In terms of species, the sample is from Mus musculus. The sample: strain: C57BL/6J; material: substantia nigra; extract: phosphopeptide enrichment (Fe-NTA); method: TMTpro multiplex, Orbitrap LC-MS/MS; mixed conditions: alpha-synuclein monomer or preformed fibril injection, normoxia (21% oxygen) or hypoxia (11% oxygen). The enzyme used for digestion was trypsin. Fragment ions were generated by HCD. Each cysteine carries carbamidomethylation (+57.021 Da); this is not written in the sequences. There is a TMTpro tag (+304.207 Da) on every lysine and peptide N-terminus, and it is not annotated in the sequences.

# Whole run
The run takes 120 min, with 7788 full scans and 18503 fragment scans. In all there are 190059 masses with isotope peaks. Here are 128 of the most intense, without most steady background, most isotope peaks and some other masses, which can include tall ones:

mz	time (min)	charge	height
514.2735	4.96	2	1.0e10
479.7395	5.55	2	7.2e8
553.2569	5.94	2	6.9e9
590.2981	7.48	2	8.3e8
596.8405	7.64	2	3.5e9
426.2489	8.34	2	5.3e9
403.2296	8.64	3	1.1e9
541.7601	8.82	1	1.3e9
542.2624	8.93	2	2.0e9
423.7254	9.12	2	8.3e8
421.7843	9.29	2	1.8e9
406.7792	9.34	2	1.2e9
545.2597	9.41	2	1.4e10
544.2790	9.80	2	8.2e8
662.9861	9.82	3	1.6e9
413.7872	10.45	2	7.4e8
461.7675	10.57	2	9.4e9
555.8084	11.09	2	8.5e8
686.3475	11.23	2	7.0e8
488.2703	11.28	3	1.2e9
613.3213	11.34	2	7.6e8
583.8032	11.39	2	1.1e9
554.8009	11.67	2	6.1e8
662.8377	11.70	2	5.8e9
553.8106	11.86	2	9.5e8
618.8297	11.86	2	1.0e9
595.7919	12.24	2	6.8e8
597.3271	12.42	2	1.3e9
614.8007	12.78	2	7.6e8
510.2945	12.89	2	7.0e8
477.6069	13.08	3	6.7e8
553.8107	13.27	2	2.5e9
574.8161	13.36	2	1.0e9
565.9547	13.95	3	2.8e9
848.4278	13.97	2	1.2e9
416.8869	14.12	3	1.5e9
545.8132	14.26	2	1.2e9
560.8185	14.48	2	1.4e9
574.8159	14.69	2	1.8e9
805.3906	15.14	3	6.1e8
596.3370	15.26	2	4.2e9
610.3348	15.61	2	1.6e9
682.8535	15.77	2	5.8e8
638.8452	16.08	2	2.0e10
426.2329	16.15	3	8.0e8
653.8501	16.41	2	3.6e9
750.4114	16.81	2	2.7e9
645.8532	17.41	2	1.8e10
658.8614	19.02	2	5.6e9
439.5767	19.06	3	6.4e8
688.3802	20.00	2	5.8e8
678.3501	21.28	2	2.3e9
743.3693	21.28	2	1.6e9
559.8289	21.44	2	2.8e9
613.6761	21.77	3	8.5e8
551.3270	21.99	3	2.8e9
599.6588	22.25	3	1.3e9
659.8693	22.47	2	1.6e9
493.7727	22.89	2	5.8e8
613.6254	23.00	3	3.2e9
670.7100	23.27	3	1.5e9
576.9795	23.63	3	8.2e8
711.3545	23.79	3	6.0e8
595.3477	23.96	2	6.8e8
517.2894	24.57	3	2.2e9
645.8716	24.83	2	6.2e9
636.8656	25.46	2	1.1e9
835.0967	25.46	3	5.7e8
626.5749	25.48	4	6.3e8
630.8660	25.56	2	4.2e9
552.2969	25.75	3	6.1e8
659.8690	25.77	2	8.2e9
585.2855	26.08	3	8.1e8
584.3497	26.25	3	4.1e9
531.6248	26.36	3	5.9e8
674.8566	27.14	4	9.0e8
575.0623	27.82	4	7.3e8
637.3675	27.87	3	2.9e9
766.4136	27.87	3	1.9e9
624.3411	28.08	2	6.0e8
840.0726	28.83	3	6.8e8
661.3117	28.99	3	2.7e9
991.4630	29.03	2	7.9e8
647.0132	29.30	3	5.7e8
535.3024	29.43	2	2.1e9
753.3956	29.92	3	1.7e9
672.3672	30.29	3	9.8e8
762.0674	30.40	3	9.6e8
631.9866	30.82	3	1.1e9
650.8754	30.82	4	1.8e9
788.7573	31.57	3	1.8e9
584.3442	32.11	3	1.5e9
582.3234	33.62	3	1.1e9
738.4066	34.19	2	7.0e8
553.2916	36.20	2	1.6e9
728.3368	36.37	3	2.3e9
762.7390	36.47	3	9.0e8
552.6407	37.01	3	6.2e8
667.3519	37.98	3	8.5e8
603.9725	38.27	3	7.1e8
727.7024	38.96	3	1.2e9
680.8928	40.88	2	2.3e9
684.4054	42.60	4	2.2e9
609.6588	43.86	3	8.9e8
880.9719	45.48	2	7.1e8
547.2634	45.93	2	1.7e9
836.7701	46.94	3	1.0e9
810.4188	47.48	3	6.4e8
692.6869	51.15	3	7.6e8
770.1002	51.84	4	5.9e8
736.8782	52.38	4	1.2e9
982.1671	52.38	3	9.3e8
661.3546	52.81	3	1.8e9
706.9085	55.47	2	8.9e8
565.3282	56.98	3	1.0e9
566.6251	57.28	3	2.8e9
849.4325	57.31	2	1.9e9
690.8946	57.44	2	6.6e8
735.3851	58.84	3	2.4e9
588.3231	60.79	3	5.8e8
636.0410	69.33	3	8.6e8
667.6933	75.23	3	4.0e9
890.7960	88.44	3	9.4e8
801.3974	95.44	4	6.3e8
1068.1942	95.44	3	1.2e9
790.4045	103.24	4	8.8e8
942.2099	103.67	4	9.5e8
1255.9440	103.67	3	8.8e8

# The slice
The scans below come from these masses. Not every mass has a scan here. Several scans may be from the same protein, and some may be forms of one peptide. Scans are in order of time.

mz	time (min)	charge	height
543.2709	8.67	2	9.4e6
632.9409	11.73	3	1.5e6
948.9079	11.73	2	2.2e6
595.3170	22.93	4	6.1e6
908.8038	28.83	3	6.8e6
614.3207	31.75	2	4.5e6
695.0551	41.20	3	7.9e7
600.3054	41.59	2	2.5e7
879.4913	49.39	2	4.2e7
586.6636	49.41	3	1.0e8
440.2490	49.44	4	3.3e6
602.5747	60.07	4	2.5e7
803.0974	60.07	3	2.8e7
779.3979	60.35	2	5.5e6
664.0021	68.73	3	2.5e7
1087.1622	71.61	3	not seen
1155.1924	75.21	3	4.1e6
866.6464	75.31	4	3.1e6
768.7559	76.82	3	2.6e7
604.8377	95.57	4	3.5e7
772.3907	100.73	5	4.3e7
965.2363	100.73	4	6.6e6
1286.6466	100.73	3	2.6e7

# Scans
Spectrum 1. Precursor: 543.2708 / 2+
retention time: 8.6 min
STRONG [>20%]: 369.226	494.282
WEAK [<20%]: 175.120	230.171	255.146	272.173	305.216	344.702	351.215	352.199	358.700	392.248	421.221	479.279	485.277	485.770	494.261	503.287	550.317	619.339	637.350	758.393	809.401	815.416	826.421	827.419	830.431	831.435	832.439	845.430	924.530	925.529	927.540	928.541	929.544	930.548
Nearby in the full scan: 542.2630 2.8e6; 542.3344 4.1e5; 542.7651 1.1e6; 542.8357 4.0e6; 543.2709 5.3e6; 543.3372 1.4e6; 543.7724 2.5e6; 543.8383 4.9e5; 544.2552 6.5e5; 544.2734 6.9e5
Fragment annotation: 494.282 is prec-H3PO4++, 369.226 is y3, 619.339 is b4-H3PO4, 175.120 is y1, 479.279 is b2, 352.199 is y3-NH3, 392.248 is b1, 351.215 is y3-H2O, 550.317 is b3, 272.173 is y2, 255.146 is y2-NH3, 305.216 is tag ion
First choice: SSAS(+79.97)PPR
Probability: 99%

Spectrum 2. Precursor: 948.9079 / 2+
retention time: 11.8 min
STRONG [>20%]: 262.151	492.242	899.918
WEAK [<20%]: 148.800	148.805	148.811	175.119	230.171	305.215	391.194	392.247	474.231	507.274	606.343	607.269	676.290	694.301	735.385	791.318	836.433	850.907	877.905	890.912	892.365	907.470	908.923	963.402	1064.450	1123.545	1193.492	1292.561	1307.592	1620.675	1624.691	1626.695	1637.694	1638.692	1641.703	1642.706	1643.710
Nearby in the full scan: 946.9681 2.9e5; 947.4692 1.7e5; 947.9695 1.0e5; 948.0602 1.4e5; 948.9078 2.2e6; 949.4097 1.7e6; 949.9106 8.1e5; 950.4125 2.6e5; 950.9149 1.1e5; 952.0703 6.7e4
Fragment annotation: 899.918 is prec-H3PO4++, 492.242 is y4, 262.151 is y2, 507.274 is b2, 1292.561 is y12-H3PO4, 676.290 is y6-H3PO4, 735.385 is b4, 1064.450 is y10-H3PO4, 175.119 is y1, 606.343 is b3, 607.269 is y5, 836.433 is b5, 907.470 is b6, 1123.545 is b8, 1193.492 is y11-H3PO4, 392.247 is b1, 963.402 is y9-H3PO4, 1307.592 is b10-H3PO4, 305.215 is tag ion, 892.365 is y8-H3PO4, 791.318 is y7-H3PO4, 474.231 is y4-H2O, 391.194 is y3
First choice: SDVETATDS(+79.97)DTESR
Probability: 98%

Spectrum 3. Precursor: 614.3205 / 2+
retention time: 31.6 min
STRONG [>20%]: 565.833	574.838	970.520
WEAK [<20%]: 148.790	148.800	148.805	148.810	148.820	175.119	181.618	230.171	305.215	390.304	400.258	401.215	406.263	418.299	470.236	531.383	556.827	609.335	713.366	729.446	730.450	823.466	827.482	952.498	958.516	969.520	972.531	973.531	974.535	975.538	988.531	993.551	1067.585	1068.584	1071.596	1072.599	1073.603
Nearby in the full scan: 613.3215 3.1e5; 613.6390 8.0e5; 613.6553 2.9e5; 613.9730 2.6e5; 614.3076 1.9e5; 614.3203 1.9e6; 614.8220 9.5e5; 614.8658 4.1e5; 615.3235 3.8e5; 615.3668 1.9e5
Fragment annotation: 401.215 is y3, 175.119 is y1, 418.299 is b1, 531.383 is b2, 729.446 is b4-H3PO4, 305.215 is tag ion, 390.304 is a1, 470.236 is y4-H3PO4
First choice: IIES(+79.97)PER
Probability: 90%

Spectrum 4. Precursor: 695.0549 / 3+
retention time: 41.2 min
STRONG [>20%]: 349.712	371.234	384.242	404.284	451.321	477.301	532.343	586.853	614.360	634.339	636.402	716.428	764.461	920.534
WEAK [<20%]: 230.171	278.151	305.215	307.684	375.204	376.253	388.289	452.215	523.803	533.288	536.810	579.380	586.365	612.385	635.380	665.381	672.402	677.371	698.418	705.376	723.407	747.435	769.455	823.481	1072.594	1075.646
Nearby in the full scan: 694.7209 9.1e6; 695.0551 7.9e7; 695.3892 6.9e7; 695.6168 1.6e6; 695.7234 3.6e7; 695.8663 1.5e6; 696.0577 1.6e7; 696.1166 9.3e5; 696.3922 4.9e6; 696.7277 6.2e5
Fragment annotation: 716.428 is b4-H3PO4, 636.402 is y3, 451.321 is y1, 404.284 is b1, 532.343 is b2, 764.461 is y4, 586.853 is y8++, 747.435 is y4-NH3, 305.215 is tag ion, 1075.646 is y7, 579.380 is y2, 635.380 is y9++
First choice: VQTT(+79.97)PPPTIQGQK
Probability: 80%
Competing matches: VQT(+79.97)TPPPTIQGQK [15%]

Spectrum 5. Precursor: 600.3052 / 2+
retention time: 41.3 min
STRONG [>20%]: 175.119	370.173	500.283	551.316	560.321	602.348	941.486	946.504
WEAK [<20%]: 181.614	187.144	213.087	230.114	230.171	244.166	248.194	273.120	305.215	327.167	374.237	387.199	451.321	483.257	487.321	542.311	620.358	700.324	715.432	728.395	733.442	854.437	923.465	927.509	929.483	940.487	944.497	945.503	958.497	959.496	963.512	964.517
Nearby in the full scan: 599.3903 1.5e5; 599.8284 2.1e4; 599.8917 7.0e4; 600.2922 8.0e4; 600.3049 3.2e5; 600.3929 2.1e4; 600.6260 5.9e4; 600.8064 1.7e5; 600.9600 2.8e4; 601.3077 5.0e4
Fragment annotation: 551.316 is prec-H3PO4++, 500.283 is y4, 602.348 is b3-H3PO4, 175.119 is y1, 370.173 is y3-NH3, 387.199 is y3, 715.432 is b4-H3PO4, 700.324 is b3, 927.509 is b6-H3PO4, 483.257 is y4-NH3, 273.120 is y2-NH3, 728.395 is y6, 487.321 is b2-H3PO4, 213.087 is PD internal, 305.215 is tag ion
First choice: S(+79.97)LDLPDR
Probability: 99%

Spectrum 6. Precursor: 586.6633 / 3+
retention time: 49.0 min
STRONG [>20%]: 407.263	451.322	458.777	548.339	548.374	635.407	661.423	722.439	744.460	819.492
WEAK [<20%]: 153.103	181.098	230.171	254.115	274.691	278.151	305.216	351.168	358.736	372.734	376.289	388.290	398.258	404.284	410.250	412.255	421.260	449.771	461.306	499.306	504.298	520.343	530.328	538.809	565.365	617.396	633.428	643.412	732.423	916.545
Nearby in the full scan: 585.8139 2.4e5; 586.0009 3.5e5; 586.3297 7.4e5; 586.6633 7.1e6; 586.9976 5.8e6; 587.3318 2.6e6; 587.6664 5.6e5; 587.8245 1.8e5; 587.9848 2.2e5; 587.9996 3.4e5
Fragment annotation: 548.374 is y2, 744.460 is b5-H3PO4, 548.339 is b3, 819.492 is y5, 458.777 is y6++, 451.322 is y1, 661.423 is b4, 722.439 is y4, 635.407 is y3, 274.691 is y2++, 404.284 is b1, 461.306 is b2, 633.428 is a4, 530.328 is b3-H2O, 410.250 is y5++, 305.216 is tag ion, 520.343 is a3, 643.412 is b4-H2O, 376.289 is a1, 617.396 is y3-H2O, 449.771 is y6-H2O++, 916.545 is y6
First choice: VGSLT(+79.97)PPSSPK
Probability: 99%

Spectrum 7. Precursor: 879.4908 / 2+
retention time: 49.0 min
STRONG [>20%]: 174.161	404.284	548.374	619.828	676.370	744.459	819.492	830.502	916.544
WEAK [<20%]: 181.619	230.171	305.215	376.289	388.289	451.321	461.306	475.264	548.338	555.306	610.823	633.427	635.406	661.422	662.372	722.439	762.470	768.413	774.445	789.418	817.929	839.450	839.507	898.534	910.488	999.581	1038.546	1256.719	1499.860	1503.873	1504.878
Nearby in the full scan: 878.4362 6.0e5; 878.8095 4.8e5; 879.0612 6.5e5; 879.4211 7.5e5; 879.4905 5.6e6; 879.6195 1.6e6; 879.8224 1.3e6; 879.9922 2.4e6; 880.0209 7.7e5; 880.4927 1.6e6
Same neutral mass as scan 6, in a different charge state and at about the same time. Recurring here: that scan's b3, b4, y1, y2, y3, y4, y5 and y6.
Fragment annotation: 916.544 is y6, 744.459 is b5-H3PO4, 548.374 is y2, 830.502 is prec-H3PO4++, 404.284 is b1, 819.492 is y5, 548.338 is b3, 305.215 is tag ion, 635.406 is y3, 661.422 is b4, 451.321 is y1, 376.289 is a1, 461.306 is b2, 633.427 is a4, 722.439 is y4, 999.581 is y7-H3PO4, 898.534 is y6-H2O, 1256.719 is y10-H3PO4
First choice: VGSLT(+79.97)PPSSPK
Probability: 99%

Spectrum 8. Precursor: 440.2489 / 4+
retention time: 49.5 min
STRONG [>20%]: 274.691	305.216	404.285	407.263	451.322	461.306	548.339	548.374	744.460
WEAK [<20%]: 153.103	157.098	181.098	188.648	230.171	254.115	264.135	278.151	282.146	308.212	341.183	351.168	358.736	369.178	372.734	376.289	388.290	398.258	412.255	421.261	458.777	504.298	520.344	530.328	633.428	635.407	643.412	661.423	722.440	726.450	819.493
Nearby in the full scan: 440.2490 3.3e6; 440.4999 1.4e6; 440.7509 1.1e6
Same neutral mass as scan 7, at another charge. Recurring here: scan 7's b2, b3, b4, y1, y2, y3, y4 and y5.
Fragment annotation: 451.322 is y1, 548.339 is b3, 274.691 is y2++, 548.374 is y2, 461.306 is b2, 744.460 is b5-H3PO4, 404.285 is b1, 305.216 is tag ion, 530.328 is b3-H2O, 661.423 is b4, 520.344 is a3, 458.777 is y6++, 376.289 is a1, 264.135 is PPS-H2O internal, 722.440 is y4, 643.412 is b4-H2O, 819.493 is y5, 633.428 is a4, 369.178 is PPSS internal, 635.407 is y3, 282.146 is PPS internal
First choice: VGSLT(+79.97)PPSSPK
Probability: 99%

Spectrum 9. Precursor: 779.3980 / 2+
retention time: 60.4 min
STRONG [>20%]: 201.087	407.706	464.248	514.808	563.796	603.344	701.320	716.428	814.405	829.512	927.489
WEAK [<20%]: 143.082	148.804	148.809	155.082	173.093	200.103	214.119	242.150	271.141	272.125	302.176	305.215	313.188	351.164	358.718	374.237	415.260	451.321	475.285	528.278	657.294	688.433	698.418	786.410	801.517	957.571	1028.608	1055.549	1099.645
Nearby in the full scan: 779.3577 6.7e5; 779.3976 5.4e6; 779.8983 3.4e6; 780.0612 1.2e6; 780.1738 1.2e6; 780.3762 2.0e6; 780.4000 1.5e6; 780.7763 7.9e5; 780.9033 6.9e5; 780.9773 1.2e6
Fragment annotation: 814.405 is b4, 701.320 is b3, 927.489 is b5, 716.428 is b4-H3PO4, 201.087 is y2-H2O, 829.512 is b5-H3PO4, 603.344 is b3-H3PO4, 242.150 is QL internal, 957.571 is b6-H3PO4, 200.103 is QA internal, 143.082 is AA internal, 786.410 is a4, 1028.608 is b7-H3PO4, 214.119 is AAA internal, 305.215 is tag ion, 271.141 is QAA internal, 1055.549 is b6, 313.188 is LQA internal, 1099.645 is b8-H3PO4, 272.125 is y3-H2O, 475.285 is b2-H3PO4
First choice: S(+79.97)TQLLQAAAAEA
Probability: 90%
Competing matches: ST(+79.97)QLLQAAAAEA [10%]

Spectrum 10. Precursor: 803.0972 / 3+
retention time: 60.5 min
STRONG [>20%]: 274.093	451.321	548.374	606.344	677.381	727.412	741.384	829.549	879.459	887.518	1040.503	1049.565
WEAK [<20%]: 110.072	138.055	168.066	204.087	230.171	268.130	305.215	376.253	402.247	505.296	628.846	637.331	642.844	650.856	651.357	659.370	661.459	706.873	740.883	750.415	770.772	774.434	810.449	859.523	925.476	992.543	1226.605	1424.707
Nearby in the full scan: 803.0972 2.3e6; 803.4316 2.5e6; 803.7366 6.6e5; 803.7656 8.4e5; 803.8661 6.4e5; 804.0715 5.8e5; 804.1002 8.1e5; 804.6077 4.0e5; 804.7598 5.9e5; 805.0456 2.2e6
Fragment annotation: 548.374 is y2, 887.518 is y14-H3PO4++, 879.459 is b5, 741.384 is b11-H3PO4++ iso1, 829.549 is y5, 1049.565 is b7, 451.321 is y1, 740.883 is b11-H3PO4++, 376.253 is b1, 305.215 is tag ion, 661.459 is y3, 992.543 is b6, 637.331 is b3, 750.415 is b4, 110.072 is H immonium
First choice: ACTLELGPHQS(+79.97)PALPK
Probability: 99%

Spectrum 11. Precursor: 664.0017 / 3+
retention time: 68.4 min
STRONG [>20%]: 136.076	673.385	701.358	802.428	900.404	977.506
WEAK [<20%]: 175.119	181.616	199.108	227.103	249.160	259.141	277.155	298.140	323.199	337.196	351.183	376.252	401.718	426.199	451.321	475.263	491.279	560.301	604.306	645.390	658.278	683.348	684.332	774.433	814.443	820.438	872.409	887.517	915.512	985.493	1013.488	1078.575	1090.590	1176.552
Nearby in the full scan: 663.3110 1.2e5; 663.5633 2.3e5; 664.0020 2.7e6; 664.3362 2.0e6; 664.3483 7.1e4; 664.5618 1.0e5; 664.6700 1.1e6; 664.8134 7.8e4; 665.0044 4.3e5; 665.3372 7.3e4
Fragment annotation: 701.358 is y6, 900.404 is b5, 802.428 is b5-H3PO4, 136.076 is Y immonium, 673.385 is b4-H3PO4, 977.506 is y8, 560.301 is b3-H3PO4, 475.263 is y4, 814.443 is y7, 915.512 is b6-H3PO4, 1013.488 is b6, 351.183 is y6++, 604.306 is y5, 249.160 is IY-CO internal, 491.279 is b2, 684.332 is y6-NH3, 1090.590 is y9, 1078.575 is b7-H3PO4, 376.252 is b1, 175.119 is y1, 227.103 is PE internal, 199.108 is PE-CO internal, 298.140 is PEA internal, 426.199 is PEAQ internal, 1176.552 is b7, 985.493 is a6, 277.155 is IY internal, 872.409 is a5, 658.278 is b3, 259.141 is y2-NH3, 683.348 is y6-H2O
First choice: ADS(+79.97)IEIYIPEAQTR
Probability: 99%

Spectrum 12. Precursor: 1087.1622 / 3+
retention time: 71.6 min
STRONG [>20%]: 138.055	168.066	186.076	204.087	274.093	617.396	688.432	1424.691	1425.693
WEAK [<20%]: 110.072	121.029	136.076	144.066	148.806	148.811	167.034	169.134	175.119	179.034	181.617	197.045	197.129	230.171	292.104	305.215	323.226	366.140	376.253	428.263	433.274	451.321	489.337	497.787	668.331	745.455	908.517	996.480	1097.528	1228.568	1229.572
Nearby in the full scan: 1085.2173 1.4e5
Fragment annotation: 1425.693 is y13 iso1, 617.396 is b3, 1424.691 is y13, 688.432 is b4, 745.455 is b5, 489.337 is b2, 376.253 is b1, 1229.572 is y11 iso1, 175.119 is y1, 305.215 is tag ion, 1097.528 is y10, 1228.568 is y11, 996.480 is y9, 908.517 is b6, 136.076 is Y immonium
First choice: AIQAGYS(+79.97)QDDECIPVMTSSNMTSTIR
Probability: 90%

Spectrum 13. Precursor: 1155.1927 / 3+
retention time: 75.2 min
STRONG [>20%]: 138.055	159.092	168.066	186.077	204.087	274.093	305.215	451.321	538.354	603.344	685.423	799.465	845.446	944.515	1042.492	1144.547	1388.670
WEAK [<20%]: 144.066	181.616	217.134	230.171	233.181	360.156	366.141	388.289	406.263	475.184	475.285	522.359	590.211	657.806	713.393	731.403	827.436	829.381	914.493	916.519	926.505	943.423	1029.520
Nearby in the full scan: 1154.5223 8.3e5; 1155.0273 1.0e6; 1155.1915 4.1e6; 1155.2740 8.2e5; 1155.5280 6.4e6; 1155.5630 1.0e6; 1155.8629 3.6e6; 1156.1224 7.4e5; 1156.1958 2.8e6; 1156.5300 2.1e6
Fragment annotation: 538.354 is y2, 451.321 is y1, 1388.670 is y9, 685.423 is y3, 159.092 is W immonium, 799.465 is y4, 305.215 is tag ion, 944.515 is b6-H3PO4, 1144.547 is y7, 1042.492 is b6, 845.446 is b5-H3PO4, 603.344 is b3-H3PO4, 1029.520 is y6, 943.423 is b5, 406.263 is b1, 360.156 is PFD internal, 914.493 is y5, 475.285 is b2-H3PO4, 475.184 is PFDD internal, 829.381 is b4, 590.211 is PFDDD internal, 731.403 is b4-H3PO4
First choice: TS(+79.97)QQNVSNASEGSTWNPFDDDNFSK
Probability: 98%

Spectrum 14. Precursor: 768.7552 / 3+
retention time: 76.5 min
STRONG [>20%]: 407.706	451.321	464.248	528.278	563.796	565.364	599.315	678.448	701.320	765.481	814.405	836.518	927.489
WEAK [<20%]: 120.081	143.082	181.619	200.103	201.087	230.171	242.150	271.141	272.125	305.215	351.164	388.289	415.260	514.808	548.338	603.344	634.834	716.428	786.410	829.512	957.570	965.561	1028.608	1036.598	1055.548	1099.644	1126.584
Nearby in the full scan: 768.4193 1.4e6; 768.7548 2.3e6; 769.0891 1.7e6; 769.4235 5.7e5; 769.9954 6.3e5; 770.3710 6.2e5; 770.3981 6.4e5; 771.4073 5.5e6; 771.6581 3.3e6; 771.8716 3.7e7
Compared with scan 9, this peptide measures about 746.46 Da heavier. Shared peaks include that scan's b3, b4, b5 and b6.
Fragment annotation: 565.364 is y2, 814.405 is b4, 927.489 is b5, 701.320 is b3, 765.481 is y4, 451.321 is y1, 678.448 is y3, 836.518 is y5, 716.428 is b4-H3PO4, 829.512 is b5-H3PO4, 305.215 is tag ion, 242.150 is QL internal, 603.344 is b3-H3PO4, 965.561 is y6, 1055.548 is b6, 957.570 is b6-H3PO4, 1036.598 is y7, 200.103 is QA internal, 201.087 is AE internal, 271.141 is QAA internal, 1028.608 is b7-H3PO4, 548.338 is y2-NH3, 143.082 is AA internal, 1126.584 is b7, 1099.644 is b8-H3PO4, 272.125 is AAE internal, 786.410 is a4
First choice: S(+79.97)TQLLQAAAAEASLNK
Probability: 70%
Competing matches: ST(+79.97)QLLQAAAAEASLNK [25%]

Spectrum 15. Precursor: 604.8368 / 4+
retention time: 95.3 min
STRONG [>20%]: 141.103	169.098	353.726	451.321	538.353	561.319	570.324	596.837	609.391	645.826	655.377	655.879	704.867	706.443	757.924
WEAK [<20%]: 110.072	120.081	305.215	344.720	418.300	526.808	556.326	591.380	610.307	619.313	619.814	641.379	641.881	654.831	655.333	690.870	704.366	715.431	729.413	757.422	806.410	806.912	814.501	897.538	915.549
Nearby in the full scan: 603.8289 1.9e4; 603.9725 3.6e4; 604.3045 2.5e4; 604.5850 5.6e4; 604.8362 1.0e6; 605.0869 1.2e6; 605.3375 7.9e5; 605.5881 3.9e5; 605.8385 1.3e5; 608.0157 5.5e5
Fragment annotation: 538.353 is y2, 609.391 is y3, 353.726 is y4++, 706.443 is y4, 570.324 is b8-H3PO4++, 655.879 is b10-H3PO4++ iso1, 141.103 is PA-CO internal, 645.826 is b9-H2O++, 451.321 is y1, 655.377 is b10-H3PO4++, 169.098 is PA internal, 704.867 is b10++ iso1, 757.924 is b12-H3PO4++ iso1, 915.549 is b6-H3PO4, 655.333 is b9++ iso1, 654.831 is b9++, 704.366 is b10++, 110.072 is H immonium, 526.808 is b7-H3PO4++, 619.814 is b8++ iso1, 619.313 is b8++, 715.431 is b4-H3PO4, 757.422 is b12-H3PO4++, 344.720 is y4-H2O++, 610.307 is b8-H2O++, 120.081 is F immonium, 814.501 is b5-H3PO4, 418.300 is b1, 591.380 is y3-H2O, 305.215 is tag ion, 806.410 is b12++
First choice: ILS(+79.97)DVTHSAVFGVPASK
Probability: 98%

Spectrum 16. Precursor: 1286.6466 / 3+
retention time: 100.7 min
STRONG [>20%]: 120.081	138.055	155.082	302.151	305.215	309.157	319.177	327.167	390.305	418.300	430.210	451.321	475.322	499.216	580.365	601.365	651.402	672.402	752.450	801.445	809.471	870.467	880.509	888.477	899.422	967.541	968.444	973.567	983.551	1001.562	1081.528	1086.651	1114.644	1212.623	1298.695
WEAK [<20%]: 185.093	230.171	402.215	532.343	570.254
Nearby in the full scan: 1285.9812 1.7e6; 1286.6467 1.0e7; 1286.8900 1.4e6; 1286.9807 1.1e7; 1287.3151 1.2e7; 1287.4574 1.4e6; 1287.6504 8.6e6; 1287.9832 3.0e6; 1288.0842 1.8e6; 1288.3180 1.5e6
Fragment annotation: 1001.562 is b8-H3PO4, 1114.644 is b9-H3PO4, 451.321 is y1, 418.300 is b1, 888.477 is b7-H3PO4, 430.210 is PGFQ internal, 809.471 is y5, 1298.695 is y10, 801.445 is b6-H3PO4, 651.402 is y3, 580.365 is y2, 601.365 is b4-H3PO4, 302.151 is PGF internal, 1081.528 is b8-H2O, 155.082 is PG internal, 305.215 is tag ion, 967.541 is y7, 672.402 is b5-H3PO4, 499.216 is PTQGD internal, 120.081 is F immonium, 968.444 is b7-H2O, 880.509 is y6, 1212.623 is b9, 752.450 is y4, 327.167 is QPT internal, 309.157 is QPT-H2O internal, 390.305 is a1, 475.322 is b2, 899.422 is b6, 532.343 is b3, 185.093 is PS internal, 570.254 is PTQGDA internal
First choice: LGGS(+79.97)AESLIPGFQPTQGDAFTTPSFSAGTAEK
Probability: 99%

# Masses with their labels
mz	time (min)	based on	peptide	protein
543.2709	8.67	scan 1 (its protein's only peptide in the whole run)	SSAS(+79.97)PPR	Nelfe (rests on one peptide)
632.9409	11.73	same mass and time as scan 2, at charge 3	SDVETATDS(+79.97)DTESR	Dlgap2
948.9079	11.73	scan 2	SDVETATDS(+79.97)DTESR	Dlgap2
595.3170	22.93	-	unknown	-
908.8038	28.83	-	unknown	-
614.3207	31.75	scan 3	IIES(+79.97)PER	Dlgap2
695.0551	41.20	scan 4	VQTT(+79.97)PPPTIQGQK (site uncertain)	Aak1
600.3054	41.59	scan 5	S(+79.97)LDLPDR	Dlgap2
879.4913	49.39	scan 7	VGSLT(+79.97)PPSSPK	Aak1
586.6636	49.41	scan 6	VGSLT(+79.97)PPSSPK	Aak1
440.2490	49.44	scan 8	VGSLT(+79.97)PPSSPK	Aak1
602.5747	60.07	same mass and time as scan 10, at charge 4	ACTLELGPHQS(+79.97)PALPK	Farp1
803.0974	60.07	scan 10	ACTLELGPHQS(+79.97)PALPK	Farp1
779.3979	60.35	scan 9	S(+79.97)TQLLQAAAAEA (site uncertain)	Aak1
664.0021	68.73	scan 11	ADS(+79.97)IEIYIPEAQTR	Dlgap2 (or a close relative)
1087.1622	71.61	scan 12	AIQAGYS(+79.97)QDDECIPVMTSSNMTSTIR	Dlgap2
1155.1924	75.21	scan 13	TS(+79.97)QQNVSNASEGSTWNPFDDDNFSK	Aak1
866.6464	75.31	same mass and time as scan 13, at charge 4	TS(+79.97)QQNVSNASEGSTWNPFDDDNFSK	Aak1
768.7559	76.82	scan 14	S(+79.97)TQLLQAAAAEASLNK (site uncertain)	Aak1
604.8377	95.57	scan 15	ILS(+79.97)DVTHSAVFGVPASK	Aak1
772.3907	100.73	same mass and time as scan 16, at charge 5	LGGS(+79.97)AESLIPGFQPTQGDAFTTPSFSAGTAEK	Aak1
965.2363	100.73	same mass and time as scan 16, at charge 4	LGGS(+79.97)AESLIPGFQPTQGDAFTTPSFSAGTAEK	Aak1
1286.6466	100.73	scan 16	LGGS(+79.97)AESLIPGFQPTQGDAFTTPSFSAGTAEK	Aak1

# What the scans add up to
- Scans 2, 3, 5, 11 and 12: 5 peptides of Disks large-associated protein 2 (Dlgap2, Q8BJ42). These scans cover residues 578-603, 737-750, 980-986, 1012-1018 and 1045-1058 of its 1059 residues. 1 of the peptides could also come from a close relative.
- Scans 4, 6, 7, 8, 9, 13, 14, 15 and 16: 7 peptides of AP2-associated protein kinase 1 (Aak1, Q3UHJ0). These scans cover residues 601-624, 633-665, 679-703 and 726-757 of its 959 residues.